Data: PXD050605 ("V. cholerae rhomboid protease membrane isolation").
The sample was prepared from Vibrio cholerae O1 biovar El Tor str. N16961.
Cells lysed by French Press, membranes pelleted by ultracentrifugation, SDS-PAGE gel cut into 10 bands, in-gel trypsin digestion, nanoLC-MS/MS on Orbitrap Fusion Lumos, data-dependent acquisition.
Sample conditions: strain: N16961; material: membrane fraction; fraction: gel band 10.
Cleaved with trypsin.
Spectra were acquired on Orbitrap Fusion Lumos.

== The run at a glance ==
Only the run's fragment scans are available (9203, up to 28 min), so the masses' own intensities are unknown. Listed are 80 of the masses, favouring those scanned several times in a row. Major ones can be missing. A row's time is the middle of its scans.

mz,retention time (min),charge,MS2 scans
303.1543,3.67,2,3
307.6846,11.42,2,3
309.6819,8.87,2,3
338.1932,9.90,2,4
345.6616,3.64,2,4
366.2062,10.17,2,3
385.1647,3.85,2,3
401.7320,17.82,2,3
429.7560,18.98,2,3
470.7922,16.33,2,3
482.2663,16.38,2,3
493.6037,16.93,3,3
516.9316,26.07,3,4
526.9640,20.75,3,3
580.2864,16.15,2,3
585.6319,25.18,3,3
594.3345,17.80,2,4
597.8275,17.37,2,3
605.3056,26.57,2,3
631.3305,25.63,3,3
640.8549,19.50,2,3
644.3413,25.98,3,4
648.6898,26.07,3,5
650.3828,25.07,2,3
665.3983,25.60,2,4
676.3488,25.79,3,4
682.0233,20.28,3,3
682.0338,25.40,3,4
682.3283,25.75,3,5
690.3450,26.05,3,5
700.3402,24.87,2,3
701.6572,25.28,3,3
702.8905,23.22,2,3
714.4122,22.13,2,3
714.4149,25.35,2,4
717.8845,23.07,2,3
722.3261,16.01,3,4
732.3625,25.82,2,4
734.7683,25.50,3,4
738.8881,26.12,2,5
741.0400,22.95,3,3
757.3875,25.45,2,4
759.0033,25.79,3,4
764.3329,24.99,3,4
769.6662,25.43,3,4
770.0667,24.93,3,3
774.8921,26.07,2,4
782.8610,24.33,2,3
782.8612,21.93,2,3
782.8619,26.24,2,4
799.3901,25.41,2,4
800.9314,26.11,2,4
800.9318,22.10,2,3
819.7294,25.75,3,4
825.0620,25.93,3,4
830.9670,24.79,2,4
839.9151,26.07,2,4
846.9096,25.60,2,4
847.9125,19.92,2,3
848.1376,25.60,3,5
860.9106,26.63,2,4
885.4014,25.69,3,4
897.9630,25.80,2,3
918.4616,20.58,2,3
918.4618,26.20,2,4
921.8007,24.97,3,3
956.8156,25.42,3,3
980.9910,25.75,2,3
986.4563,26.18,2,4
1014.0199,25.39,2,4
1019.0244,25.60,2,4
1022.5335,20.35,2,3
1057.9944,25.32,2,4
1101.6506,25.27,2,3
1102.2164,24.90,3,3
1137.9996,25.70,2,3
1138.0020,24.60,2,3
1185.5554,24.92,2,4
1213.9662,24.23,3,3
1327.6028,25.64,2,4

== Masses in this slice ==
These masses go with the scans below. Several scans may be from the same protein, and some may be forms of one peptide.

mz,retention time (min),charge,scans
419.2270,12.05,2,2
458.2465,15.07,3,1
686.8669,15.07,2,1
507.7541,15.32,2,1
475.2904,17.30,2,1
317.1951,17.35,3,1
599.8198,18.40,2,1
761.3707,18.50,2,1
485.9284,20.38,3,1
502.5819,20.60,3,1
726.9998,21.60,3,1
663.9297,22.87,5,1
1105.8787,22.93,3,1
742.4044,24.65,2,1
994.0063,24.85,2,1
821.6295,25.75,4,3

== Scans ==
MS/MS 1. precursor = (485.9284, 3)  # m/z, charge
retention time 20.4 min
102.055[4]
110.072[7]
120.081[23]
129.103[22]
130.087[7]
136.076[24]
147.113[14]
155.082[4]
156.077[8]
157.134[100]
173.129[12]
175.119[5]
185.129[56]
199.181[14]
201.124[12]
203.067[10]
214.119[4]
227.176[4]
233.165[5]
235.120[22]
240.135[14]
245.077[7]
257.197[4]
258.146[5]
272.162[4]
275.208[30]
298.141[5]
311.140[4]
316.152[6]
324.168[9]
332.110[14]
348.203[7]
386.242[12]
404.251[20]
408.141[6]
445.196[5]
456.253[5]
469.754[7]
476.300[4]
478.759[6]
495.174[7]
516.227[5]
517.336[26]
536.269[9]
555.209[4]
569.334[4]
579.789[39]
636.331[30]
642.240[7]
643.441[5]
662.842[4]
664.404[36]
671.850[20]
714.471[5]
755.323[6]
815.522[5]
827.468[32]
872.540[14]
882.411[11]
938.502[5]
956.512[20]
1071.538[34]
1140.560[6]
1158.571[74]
ID: IALSDEYFIEKK
Assignment confidence: secure, 99%
Protein: Citrate synthase (VC_2092, Q9KQA8)
Identified fragments: 102.06: Imm-E, 120.08: Imm-F, 129.10: y1-18, 130.09: y1-17, 136.08: Imm-Y, 147.11: y1, 157.13: a2, 173.13: LS-28 internal, 185.13: b2, 201.12: LS internal, 203.07: SD internal, 240.14: EK-18 internal, 245.08: DE internal, 257.20: y2-18, 258.15: EK internal, 272.16: ALS internal, 275.21: y2, 298.14: LSD-18 internal, 311.14: YF internal, 316.15: LSD internal, 332.11: SDE internal, 386.24: y3-18, 404.25: y3, 408.14: DEY internal, 445.20: LSDE internal, 469.75: y7-18(2+), 478.76: y7(2+), 495.17: SDEY internal, 517.34: y4, 536.27: y8(2+), 555.21: DEYF internal, 579.79: y9(2+), 636.33: y10(2+), 662.84: y11-18(2+), 664.40: y5, 671.85: y11(2+), 827.47: y6, 938.50: y7-18, 956.51: y7, 1071.54: y8, 1140.56: y9-18, 1158.57: y9

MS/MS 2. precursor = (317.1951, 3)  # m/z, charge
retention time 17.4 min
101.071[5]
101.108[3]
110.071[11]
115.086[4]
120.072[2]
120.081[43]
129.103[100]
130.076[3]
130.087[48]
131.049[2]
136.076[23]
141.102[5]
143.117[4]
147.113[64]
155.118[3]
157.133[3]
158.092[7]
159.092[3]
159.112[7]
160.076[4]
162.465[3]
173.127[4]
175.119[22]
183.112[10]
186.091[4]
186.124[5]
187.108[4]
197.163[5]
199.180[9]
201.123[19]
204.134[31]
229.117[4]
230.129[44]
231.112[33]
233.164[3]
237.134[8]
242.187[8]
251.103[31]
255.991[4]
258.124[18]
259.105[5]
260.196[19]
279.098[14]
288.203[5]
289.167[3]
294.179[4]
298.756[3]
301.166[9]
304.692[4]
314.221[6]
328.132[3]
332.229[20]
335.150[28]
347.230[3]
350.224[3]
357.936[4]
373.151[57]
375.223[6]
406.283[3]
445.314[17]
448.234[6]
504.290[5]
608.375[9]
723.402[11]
ID: LLDYLKGK
Assignment confidence: secure, 99%
Protein: Small ribosomal subunit protein uS15 (rpsO, Q9KU77)
Identified fragments: 101.11: Imm-K, 129.10: y1-18, 130.09: y1-17, 136.08: Imm-Y, 147.11: y1, 186.12: y2-18, 187.11: y2-17, 199.18: a2, 204.13: y2, 304.69: y5(2+), 314.22: y3-18, 332.23: y3, 445.31: y4, 608.38: y5, 723.40: y6

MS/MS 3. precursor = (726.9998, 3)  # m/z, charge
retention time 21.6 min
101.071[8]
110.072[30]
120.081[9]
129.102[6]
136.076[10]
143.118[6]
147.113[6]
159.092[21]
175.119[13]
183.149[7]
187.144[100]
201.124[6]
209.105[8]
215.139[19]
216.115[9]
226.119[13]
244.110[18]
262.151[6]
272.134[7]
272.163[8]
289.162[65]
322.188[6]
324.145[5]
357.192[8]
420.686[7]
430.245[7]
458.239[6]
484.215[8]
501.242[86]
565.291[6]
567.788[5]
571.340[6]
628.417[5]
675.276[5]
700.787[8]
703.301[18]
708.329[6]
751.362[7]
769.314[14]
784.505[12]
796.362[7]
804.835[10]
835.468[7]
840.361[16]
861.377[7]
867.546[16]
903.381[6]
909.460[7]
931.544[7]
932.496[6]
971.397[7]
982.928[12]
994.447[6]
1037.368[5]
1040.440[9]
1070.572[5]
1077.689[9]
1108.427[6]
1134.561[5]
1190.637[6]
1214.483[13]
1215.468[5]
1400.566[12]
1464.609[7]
ID: TIGWIAHWNEMHSDPDNR
Assignment confidence: secure, 99%
Protein: Citrate synthase (VC_2092, Q9KQA8)
Identified fragments: 110.07: Imm-H, 159.09: Imm-W, 175.12: y1, 187.14: a2, 209.11: AH internal, 215.14: b2, 216.12: GW-28 internal, 244.11: GW internal, 272.13: y2-17, 272.16: b3, 289.16: y2, 322.19: IAH internal, 324.15: HW internal, 357.19: IGW internal, 420.69: y7(2+), 430.25: a4, 458.24: b4, 484.22: y4-17, 501.24: y4, 700.79: y11(2+), 703.30: y6, 769.31: y12(2+), 804.84: y13(2+), 840.36: y7, 861.38: y14(2+), 971.40: y8, 982.93: y16(2+), 1214.48: y10, 1400.57: y11
Looks chimeric with: SGETHYLDHPLM(+15.99)GVIIQVR, charge 3, m/z 727.71; its peaks: 628.42: y5, 675.28: b6, 784.51: y7, 903.38: b8, 931.54: y8, 1040.44: b9

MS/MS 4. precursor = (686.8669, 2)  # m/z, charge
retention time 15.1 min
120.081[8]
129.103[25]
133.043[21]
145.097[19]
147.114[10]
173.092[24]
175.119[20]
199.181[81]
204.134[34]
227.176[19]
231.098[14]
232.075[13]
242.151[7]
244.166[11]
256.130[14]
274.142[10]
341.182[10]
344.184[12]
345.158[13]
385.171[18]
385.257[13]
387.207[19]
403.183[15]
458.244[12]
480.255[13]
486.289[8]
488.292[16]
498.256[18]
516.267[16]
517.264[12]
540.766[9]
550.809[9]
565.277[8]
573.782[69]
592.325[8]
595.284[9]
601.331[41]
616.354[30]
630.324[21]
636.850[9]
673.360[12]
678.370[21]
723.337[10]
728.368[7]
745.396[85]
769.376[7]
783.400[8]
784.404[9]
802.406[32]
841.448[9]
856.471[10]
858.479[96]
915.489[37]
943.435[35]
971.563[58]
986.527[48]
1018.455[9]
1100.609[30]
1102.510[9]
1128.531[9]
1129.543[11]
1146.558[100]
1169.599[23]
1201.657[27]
ID: LIC(+57.02)AIERPTDGK
Assignment confidence: secure, 99%
Protein: Cell division ATP-binding protein FtsE (ftsE, Q9KVJ5)
Identified fragments: 129.10: y1-18, 133.04: Imm-C(cam), 147.11: y1, 199.18: a2, 204.13: y2, 227.18: b2, 232.08: C(+57.02)A internal, 345.16: IC(+57.02)A internal, 387.21: b3, 403.18: y4-17, 458.24: b4, 517.26: y5, 573.78: y10(2+), 630.32: y11(2+), 673.36: y6, 802.41: y7, 856.47: b7, 915.49: y8, 986.53: y9, 1129.54: y10-17, 1146.56: y10, 1169.60: b10
Looks chimeric with: TATELIEQANKR, charge 2, m/z 687.37; its peaks: 173.09: b2, 175.12: y1, 274.14: b3, 488.29: y4, 516.27: b5, 616.35: y5, 745.40: y6, 858.48: y7, 971.56: y8, 1100.61: y9, 1201.66: y10

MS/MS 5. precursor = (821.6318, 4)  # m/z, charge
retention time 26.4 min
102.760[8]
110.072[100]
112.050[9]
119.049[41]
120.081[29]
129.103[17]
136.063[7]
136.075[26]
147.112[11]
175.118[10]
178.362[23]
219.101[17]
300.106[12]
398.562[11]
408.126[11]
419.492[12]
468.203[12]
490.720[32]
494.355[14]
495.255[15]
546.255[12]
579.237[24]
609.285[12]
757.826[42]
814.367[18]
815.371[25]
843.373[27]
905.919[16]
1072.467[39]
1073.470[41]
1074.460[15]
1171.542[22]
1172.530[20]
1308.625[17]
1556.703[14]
ID: unidentified

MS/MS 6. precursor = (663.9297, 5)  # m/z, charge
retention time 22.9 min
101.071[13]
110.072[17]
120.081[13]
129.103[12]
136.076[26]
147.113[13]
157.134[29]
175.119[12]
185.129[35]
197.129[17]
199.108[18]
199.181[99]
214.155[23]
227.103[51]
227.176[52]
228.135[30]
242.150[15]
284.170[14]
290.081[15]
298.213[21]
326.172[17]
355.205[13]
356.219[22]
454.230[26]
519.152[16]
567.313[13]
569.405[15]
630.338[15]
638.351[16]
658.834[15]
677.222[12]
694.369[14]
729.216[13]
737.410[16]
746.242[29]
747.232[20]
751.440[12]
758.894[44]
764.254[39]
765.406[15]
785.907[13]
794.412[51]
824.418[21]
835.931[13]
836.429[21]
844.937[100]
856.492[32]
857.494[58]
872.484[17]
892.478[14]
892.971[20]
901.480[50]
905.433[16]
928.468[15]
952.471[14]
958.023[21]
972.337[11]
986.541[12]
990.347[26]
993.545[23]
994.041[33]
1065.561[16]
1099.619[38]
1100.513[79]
ID: C(+57.02)ENDTGSPEVQIALLTASINHLQGHFQAHK
Assignment confidence: secure, 99%
Protein: Small ribosomal subunit protein uS15 (rpsO, Q9KU77)
Identified fragments: 101.07: Imm-Q, 110.07: Imm-H, 120.08: Imm-F, 129.10: y1-18, 147.11: y1, 157.13: IA-28 internal, 185.13: IA internal, 199.11: PE-28 internal, 199.18: LL-28 internal, 214.16: QI-28 internal, 227.10: PE internal, 227.18: LL internal, 228.14: VQ internal, 242.15: QI internal, 284.17: y2, 290.08: b2, 298.21: IAL internal, 326.17: PEV internal, 454.23: PEVQ internal, 519.15: b4, 567.31: PEVQI internal, 630.34: y5, 638.35: PEVQIA internal, 658.83: y11(2+), 677.22: b6, 746.24: b7-18, 747.23: b7-17, 758.89: y13(2+), 764.25: b7, 794.41: y14(2+), 824.42: y7, 835.93: y15-18(2+), 836.43: y15-17(2+), 844.94: y15(2+), 892.48: y16-18(2+), 892.97: y16-17(2+), 901.48: y16(2+), 952.47: y8, 958.02: y17(2+), 972.34: b9-18, 990.35: b9, 993.55: y18(2+), 994.04: y18(2+) isotope, 1065.56: y9

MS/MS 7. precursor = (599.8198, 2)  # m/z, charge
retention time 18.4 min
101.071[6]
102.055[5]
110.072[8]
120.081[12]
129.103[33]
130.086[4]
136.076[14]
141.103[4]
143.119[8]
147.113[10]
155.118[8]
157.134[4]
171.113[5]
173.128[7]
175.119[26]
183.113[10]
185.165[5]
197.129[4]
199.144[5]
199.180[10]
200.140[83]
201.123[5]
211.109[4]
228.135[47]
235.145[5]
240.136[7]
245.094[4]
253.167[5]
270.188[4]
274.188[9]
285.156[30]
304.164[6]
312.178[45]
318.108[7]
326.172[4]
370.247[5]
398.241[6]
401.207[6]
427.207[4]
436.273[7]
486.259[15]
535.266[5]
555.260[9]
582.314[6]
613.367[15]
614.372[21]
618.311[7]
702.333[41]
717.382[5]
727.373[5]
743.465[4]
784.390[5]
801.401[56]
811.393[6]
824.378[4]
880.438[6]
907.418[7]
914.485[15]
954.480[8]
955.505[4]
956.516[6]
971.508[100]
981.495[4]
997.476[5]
ID: NIGIVFQDHR
Assignment confidence: secure, 99%
Protein: Cell division ATP-binding protein FtsE (ftsE, Q9KVJ5)
Identified fragments: 101.07: Imm-Q, 110.07: Imm-H, 120.08: Imm-F, 143.12: IG-28 internal, 171.11: IG internal, 175.12: y1, 200.14: a2, 211.11: b2-17, 228.14: b2, 285.16: b3, 312.18: y2, 370.25: a4, 398.24: b4, 401.21: y6(2+), 427.21: y3, 486.26: y8(2+), 555.26: y4, 702.33: y5, 801.40: y6, 914.49: y7, 954.48: y8-17, 971.51: y8

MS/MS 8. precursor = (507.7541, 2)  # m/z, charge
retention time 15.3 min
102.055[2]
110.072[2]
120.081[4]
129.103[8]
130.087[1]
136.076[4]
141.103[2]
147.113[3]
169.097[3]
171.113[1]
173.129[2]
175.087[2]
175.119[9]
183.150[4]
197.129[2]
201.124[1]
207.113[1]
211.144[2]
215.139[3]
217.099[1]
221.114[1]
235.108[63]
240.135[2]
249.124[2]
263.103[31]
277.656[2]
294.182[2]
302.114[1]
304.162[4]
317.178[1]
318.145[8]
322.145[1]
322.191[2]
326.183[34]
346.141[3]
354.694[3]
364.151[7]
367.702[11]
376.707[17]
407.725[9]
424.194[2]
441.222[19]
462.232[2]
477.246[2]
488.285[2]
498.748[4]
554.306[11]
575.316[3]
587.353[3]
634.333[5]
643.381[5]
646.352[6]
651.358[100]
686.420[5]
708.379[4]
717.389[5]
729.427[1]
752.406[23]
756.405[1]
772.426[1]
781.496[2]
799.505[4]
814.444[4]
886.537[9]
ID: DFTPLHER
Assignment confidence: secure, 99%
Protein: Citrate synthase (VC_2092, Q9KQA8)
Identified fragments: 102.06: Imm-E, 110.07: Imm-H, 120.08: Imm-F, 175.12: y1, 183.15: PL-28 internal, 211.14: PL internal, 235.11: a2, 249.12: FT internal, 263.10: b2, 277.66: y4(2+), 304.16: y2, 317.18: y5-18(2+), 326.18: y5(2+), 346.14: b3-18, 364.15: b3, 367.70: y6-18(2+), 376.71: y6(2+), 424.19: y3-17, 441.22: y3, 477.25: PLHE internal, 498.75: parent-18(2+), 554.31: y4, 634.33: y5-17, 651.36: y5, 752.41: y6

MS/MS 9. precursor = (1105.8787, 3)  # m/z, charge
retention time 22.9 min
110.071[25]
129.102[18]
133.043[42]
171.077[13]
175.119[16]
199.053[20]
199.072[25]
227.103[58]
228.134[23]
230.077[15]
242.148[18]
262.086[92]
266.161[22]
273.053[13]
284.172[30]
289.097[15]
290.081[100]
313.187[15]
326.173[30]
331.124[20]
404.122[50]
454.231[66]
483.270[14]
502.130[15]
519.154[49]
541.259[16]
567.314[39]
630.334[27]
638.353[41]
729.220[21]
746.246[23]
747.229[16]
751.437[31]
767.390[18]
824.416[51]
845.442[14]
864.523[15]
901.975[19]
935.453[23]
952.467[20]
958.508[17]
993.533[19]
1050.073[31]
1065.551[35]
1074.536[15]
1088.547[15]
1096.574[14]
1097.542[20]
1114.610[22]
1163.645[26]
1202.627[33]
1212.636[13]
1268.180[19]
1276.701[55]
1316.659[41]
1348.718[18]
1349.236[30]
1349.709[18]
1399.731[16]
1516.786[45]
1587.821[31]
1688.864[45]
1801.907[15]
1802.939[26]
The same neutral mass as scan 6, at another charge and at about the same time. The peaks in common include that scan's b2, b4, y2, y5, y7, y8, y9 and y18(2+).
ID: C(+57.02)ENDTGSPEVQIALLTASINHLQGHFQAHK
Assignment confidence: secure, 99%
Protein: Small ribosomal subunit protein uS15 (rpsO, Q9KU77)
Identified fragments: 110.07: Imm-H, 129.10: y1-18, 133.04: a1, 227.10: PE internal, 228.13: VQ internal, 230.08: ND internal, 242.15: QI internal, 262.09: a2, 266.16: y2-18, 284.17: y2, 290.08: b2, 313.19: QIA internal, 326.17: PEV internal, 331.12: NDT internal, 404.12: b3, 454.23: PEVQ internal, 483.27: y4, 502.13: b4-17, 519.15: b4, 567.31: PEVQI internal, 630.33: y5, 638.35: PEVQIA internal, 746.25: b7-18, 747.23: b7-17, 767.39: y6, 824.42: y7, 935.45: y8-17, 952.47: y8, 993.53: y18(2+), 1050.07: y19(2+), 1065.55: y9, 1163.65: y21(2+), 1202.63: y10, 1268.18: y23-17(2+), 1276.70: y23(2+), 1316.66: y11, 1348.72: y25(2+), 1516.79: y13, 1587.82: y14, 1688.86: y15

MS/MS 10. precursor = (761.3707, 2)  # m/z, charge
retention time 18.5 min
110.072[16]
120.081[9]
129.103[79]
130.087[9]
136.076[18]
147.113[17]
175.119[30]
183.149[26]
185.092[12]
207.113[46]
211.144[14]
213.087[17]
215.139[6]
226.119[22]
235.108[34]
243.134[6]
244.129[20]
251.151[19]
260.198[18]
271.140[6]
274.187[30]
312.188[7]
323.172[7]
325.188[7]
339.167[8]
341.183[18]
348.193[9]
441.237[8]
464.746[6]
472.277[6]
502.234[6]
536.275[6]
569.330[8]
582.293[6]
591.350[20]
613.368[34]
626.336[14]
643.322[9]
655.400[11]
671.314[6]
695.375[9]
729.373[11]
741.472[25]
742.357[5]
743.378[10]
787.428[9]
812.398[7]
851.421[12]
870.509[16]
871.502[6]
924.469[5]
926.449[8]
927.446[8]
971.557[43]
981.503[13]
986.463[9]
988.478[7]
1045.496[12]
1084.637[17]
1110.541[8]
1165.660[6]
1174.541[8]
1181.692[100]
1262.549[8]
ID: SFLEGHSEVM(+15.99)ELK
Assignment confidence: probable, 90%
Protein: Nucleotide-binding protein VC_2532 (VC_2532, Q9KP47) (or a close relative)
Identified fragments: 110.07: Imm-H, 120.08: Imm-F, 129.10: y1-18, 130.09: y1-17, 147.11: y1, 207.11: a2, 235.11: b2, 260.20: y2, 348.19: b3, 472.28: y4-64, 536.28: y4, 643.32: a6, 671.31: b6, 729.37: parent-64(2+), 851.42: y7, 981.50: y9-64, 986.46: b9, 988.48: y8, 1045.50: y9, 1110.54: y10-64, 1174.54: y10, 1262.55: b11

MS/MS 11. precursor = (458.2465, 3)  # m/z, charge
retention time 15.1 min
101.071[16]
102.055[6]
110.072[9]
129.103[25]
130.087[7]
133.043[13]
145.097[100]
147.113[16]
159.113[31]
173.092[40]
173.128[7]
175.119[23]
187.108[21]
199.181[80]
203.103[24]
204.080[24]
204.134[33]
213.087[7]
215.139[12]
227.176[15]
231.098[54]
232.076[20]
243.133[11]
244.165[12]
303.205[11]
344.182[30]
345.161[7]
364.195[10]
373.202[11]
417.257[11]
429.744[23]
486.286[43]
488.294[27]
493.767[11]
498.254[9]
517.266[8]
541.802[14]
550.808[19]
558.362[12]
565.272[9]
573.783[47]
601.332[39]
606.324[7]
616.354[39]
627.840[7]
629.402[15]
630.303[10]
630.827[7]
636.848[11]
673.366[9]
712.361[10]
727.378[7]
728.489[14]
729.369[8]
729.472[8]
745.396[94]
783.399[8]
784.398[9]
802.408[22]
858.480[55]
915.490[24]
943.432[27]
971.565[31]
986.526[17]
Same neutral mass as scan 4, in a different charge state and at about the same time. Recurring here: that scan's y1, y2, y5, y6, y7, y8, y9 and y10(2+).
ID: LIC(+57.02)AIERPTDGK
Assignment confidence: secure, 99%
Protein: Cell division ATP-binding protein FtsE (ftsE, Q9KVJ5)
Identified fragments: 102.06: Imm-E, 129.10: y1-18, 130.09: y1-17, 133.04: Imm-C(cam), 147.11: y1, 187.11: y2-17, 199.18: a2, 204.13: y2, 227.18: b2, 345.16: IC(+57.02)A internal, 493.77: y9(2+), 517.27: y5, 565.27: y10-17(2+), 573.78: y10(2+), 673.37: y6, 784.40: y7-18, 802.41: y7, 915.49: y8, 986.53: y9
Looks chimeric with: TATELIEQANKR, charge 3, m/z 458.58; its peaks: 173.09: b2, 175.12: y1, 417.26: y3, 488.29: y4, 616.35: y5, 745.40: y6, 858.48: y7, 971.57: y8

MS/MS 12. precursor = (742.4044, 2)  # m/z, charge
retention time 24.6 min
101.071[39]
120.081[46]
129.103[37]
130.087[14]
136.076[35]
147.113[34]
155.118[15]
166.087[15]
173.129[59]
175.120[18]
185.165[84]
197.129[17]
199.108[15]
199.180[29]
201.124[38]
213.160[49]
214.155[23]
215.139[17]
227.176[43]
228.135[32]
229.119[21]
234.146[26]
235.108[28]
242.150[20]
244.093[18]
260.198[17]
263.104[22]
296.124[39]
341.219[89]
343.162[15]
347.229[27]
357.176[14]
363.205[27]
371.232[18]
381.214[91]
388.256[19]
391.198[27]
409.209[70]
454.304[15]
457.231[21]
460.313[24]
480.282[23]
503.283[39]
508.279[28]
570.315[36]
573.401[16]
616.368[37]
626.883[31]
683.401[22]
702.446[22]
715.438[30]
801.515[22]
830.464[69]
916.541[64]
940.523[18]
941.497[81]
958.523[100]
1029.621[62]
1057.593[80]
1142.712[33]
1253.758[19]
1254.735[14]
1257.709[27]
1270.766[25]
ID: EPSLVQDVLDQLK
Assignment confidence: secure, 99%
Protein: Nucleotide-binding protein VC_2532 (VC_2532, Q9KP47) (or a close relative)
Identified fragments: 101.07: Imm-Q, 129.10: y1-18, 130.09: y1-17, 147.11: y1, 199.11: a2, 260.20: y2, 296.12: b3-18, 341.22: LVQ internal, 343.16: VQD internal, 357.18: LDQ internal, 371.23: y3-17, 388.26: y3, 409.21: b4-18, 503.28: y4, 508.28: b5-18, 616.37: y5, 715.44: y6, 830.46: y7, 941.50: y8-17, 958.52: y8, 1057.59: y9, 1257.71: y11

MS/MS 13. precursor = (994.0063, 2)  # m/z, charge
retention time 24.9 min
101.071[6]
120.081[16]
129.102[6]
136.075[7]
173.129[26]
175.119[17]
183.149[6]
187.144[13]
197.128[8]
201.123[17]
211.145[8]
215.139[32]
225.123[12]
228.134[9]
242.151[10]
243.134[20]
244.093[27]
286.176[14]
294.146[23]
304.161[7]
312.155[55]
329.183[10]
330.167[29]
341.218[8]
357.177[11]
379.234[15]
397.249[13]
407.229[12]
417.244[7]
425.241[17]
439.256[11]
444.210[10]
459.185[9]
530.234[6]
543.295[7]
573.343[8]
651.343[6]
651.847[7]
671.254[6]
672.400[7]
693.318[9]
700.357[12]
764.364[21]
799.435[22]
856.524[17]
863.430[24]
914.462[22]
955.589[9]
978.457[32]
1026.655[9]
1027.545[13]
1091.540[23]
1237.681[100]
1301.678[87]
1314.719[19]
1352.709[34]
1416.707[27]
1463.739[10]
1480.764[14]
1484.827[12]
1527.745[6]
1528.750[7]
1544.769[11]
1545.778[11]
ID: ELSIQDPLLDVAM(+15.99)ELER
Assignment confidence: secure, 99%
Protein: Citrate synthase (VC_2092, Q9KQA8)
Identified fragments: 101.07: Imm-Q, 173.13: LS-28 internal, 175.12: y1, 183.15: PL-28 internal, 201.12: LS internal, 211.15: PL internal, 215.14: a2, 225.12: b2-18, 242.15: IQ internal, 243.13: b2, 244.09: QD internal, 304.16: y2, 312.16: b3-18, 329.18: SIQ internal, 330.17: b3, 357.18: IQD internal, 417.24: y3, 425.24: b4-18, 439.26: DPLL internal, 444.21: SIQD internal, 651.34: y11(2+), 651.85: y11(2+) isotope, 693.32: y5, 764.36: y6, 799.44: y7-64, 863.43: y7, 914.46: y8-64, 978.46: y8, 1027.55: y9-64, 1091.54: y9, 1237.68: y11-64, 1301.68: y11, 1352.71: y12-64, 1416.71: y12, 1480.76: y13-64, 1527.75: y13-17, 1528.75: y13-17 isotope, 1544.77: y13, 1545.78: y13 isotope

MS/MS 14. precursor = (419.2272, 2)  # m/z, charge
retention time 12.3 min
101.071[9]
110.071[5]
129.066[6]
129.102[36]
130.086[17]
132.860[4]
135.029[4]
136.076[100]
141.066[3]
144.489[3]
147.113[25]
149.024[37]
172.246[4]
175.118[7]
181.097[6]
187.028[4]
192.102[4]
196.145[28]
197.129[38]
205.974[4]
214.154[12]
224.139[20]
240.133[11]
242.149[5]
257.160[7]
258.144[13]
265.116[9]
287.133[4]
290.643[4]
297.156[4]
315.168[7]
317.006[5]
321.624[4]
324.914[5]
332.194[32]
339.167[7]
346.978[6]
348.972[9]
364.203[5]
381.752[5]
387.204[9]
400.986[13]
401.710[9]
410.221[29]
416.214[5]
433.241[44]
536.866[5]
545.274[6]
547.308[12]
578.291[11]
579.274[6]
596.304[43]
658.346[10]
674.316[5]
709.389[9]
ID: QLYTGQK
Assignment confidence: secure, 99%
Protein: Citrate synthase (VC_2092, Q9KQA8)
Identified fragments: 101.07: a1, 129.10: y1-18, 130.09: y1-17, 136.08: Imm-Y, 147.11: y1, 214.15: a2, 224.14: b2-18, 242.15: b2, 257.16: y2-18, 258.14: y2-17, 265.12: YT internal, 287.13: TGQ internal, 315.17: y3-17, 332.19: y3, 387.20: b3-18, 410.22: parent-18(2+), 416.21: y4-17, 433.24: y4, 545.27: b5-18, 578.29: y5-18, 579.27: y5-17, 596.30: y5, 674.32: b6-17, 709.39: y6

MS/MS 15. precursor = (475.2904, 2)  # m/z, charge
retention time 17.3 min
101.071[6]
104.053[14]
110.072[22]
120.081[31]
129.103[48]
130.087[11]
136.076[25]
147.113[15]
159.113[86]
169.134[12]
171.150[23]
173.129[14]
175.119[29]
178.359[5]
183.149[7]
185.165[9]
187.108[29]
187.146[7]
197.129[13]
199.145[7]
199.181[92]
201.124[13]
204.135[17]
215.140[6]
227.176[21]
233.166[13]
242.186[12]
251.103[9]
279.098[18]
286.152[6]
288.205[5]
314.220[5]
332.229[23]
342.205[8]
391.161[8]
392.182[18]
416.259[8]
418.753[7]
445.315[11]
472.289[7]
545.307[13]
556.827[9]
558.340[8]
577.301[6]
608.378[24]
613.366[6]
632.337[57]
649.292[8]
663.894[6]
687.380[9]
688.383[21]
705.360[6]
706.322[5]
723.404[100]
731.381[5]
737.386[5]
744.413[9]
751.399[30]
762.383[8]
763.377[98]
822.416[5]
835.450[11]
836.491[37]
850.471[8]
Same neutral mass as scan 2, in a different charge state and at about the same time. Shared peaks include that scan's y1, y2, y3, y4, y5 and y6.
ID: LLDYLKGK
Assignment confidence: secure, 99%
Protein: Small ribosomal subunit protein uS15 (rpsO, Q9KU77)
Identified fragments: 129.10: y1-18, 130.09: y1-17, 136.08: Imm-Y, 147.11: y1, 187.11: y2-17, 199.18: a2, 204.14: y2, 227.18: b2, 314.22: y3-18, 332.23: y3, 342.21: b3, 392.18: LDY internal, 418.75: y7(2+), 445.32: y4, 608.38: y5, 723.40: y6, 836.49: y7

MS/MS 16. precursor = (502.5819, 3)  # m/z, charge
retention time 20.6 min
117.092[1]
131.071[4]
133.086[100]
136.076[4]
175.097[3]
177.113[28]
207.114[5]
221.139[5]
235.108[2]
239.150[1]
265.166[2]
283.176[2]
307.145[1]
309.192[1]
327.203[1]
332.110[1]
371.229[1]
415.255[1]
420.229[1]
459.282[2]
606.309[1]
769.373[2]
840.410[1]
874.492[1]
ID: SFLEGHSEVMELK
Assignment confidence: uncertain, 60%
Protein: Nucleotide-binding protein VC_2532 (VC_2532, Q9KP47) (or a close relative), if the peptide is right
Identified fragments: 207.11: a2, 235.11: b2, 371.23: y3-18

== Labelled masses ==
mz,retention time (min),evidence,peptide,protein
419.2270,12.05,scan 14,QLYTGQK,Citrate synthase (Q9KQA8)
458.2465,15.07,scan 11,LIC(+57.02)AIERPTDGK,ftsE
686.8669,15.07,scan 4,LIC(+57.02)AIERPTDGK,ftsE
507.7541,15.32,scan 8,DFTPLHER,Citrate synthase (Q9KQA8)
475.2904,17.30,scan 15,LLDYLKGK,rpsO
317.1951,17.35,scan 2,LLDYLKGK,rpsO
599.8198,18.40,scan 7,NIGIVFQDHR,ftsE
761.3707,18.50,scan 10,SFLEGHSEVM(+15.99)ELK,VC_2532 (or a close relative)
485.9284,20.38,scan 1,IALSDEYFIEKK,Citrate synthase (Q9KQA8)
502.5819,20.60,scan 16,SFLEGHSEVMELK (uncertain),"VC_2532 (or a close relative), if the peptide is right"
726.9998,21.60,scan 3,TIGWIAHWNEMHSDPDNR,Citrate synthase (Q9KQA8)
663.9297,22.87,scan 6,C(+57.02)ENDTGSPEVQIALLTASINHLQGHFQAHK,rpsO
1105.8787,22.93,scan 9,C(+57.02)ENDTGSPEVQIALLTASINHLQGHFQAHK,rpsO
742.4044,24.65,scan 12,EPSLVQDVLDQLK,VC_2532 (or a close relative)
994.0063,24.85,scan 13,ELSIQDPLLDVAM(+15.99)ELER,Citrate synthase (Q9KQA8)
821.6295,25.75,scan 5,unassigned,-

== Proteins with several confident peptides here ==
- Scans 1, 3, 8, 13 and 14: 5 peptides of Citrate synthase (VC_2092, Q9KQA8). These scans cover residues 331-359, 391-408, 414-420 and 423-430 of its 431 residues.
- Scans 2, 6, 9 and 15: 2 peptides of Small ribosomal subunit protein uS15 (rpsO, Q9KU77). These scans cover residues 18-47 and 66-73 of its 89 residues.
- Scans 4, 7 and 11: 2 peptides of Cell division ATP-binding protein FtsE (ftsE, Q9KVJ5). These scans cover residues 56-67 and 89-98 of its 233 residues.
- Scans 10 and 12: 2 peptides of Nucleotide-binding protein VC_2532 (VC_2532, Q9KP47). These scans cover residues 63-75 and 209-221 of its 286 residues. Each could also come from a close relative. Scan 16 may belong here too.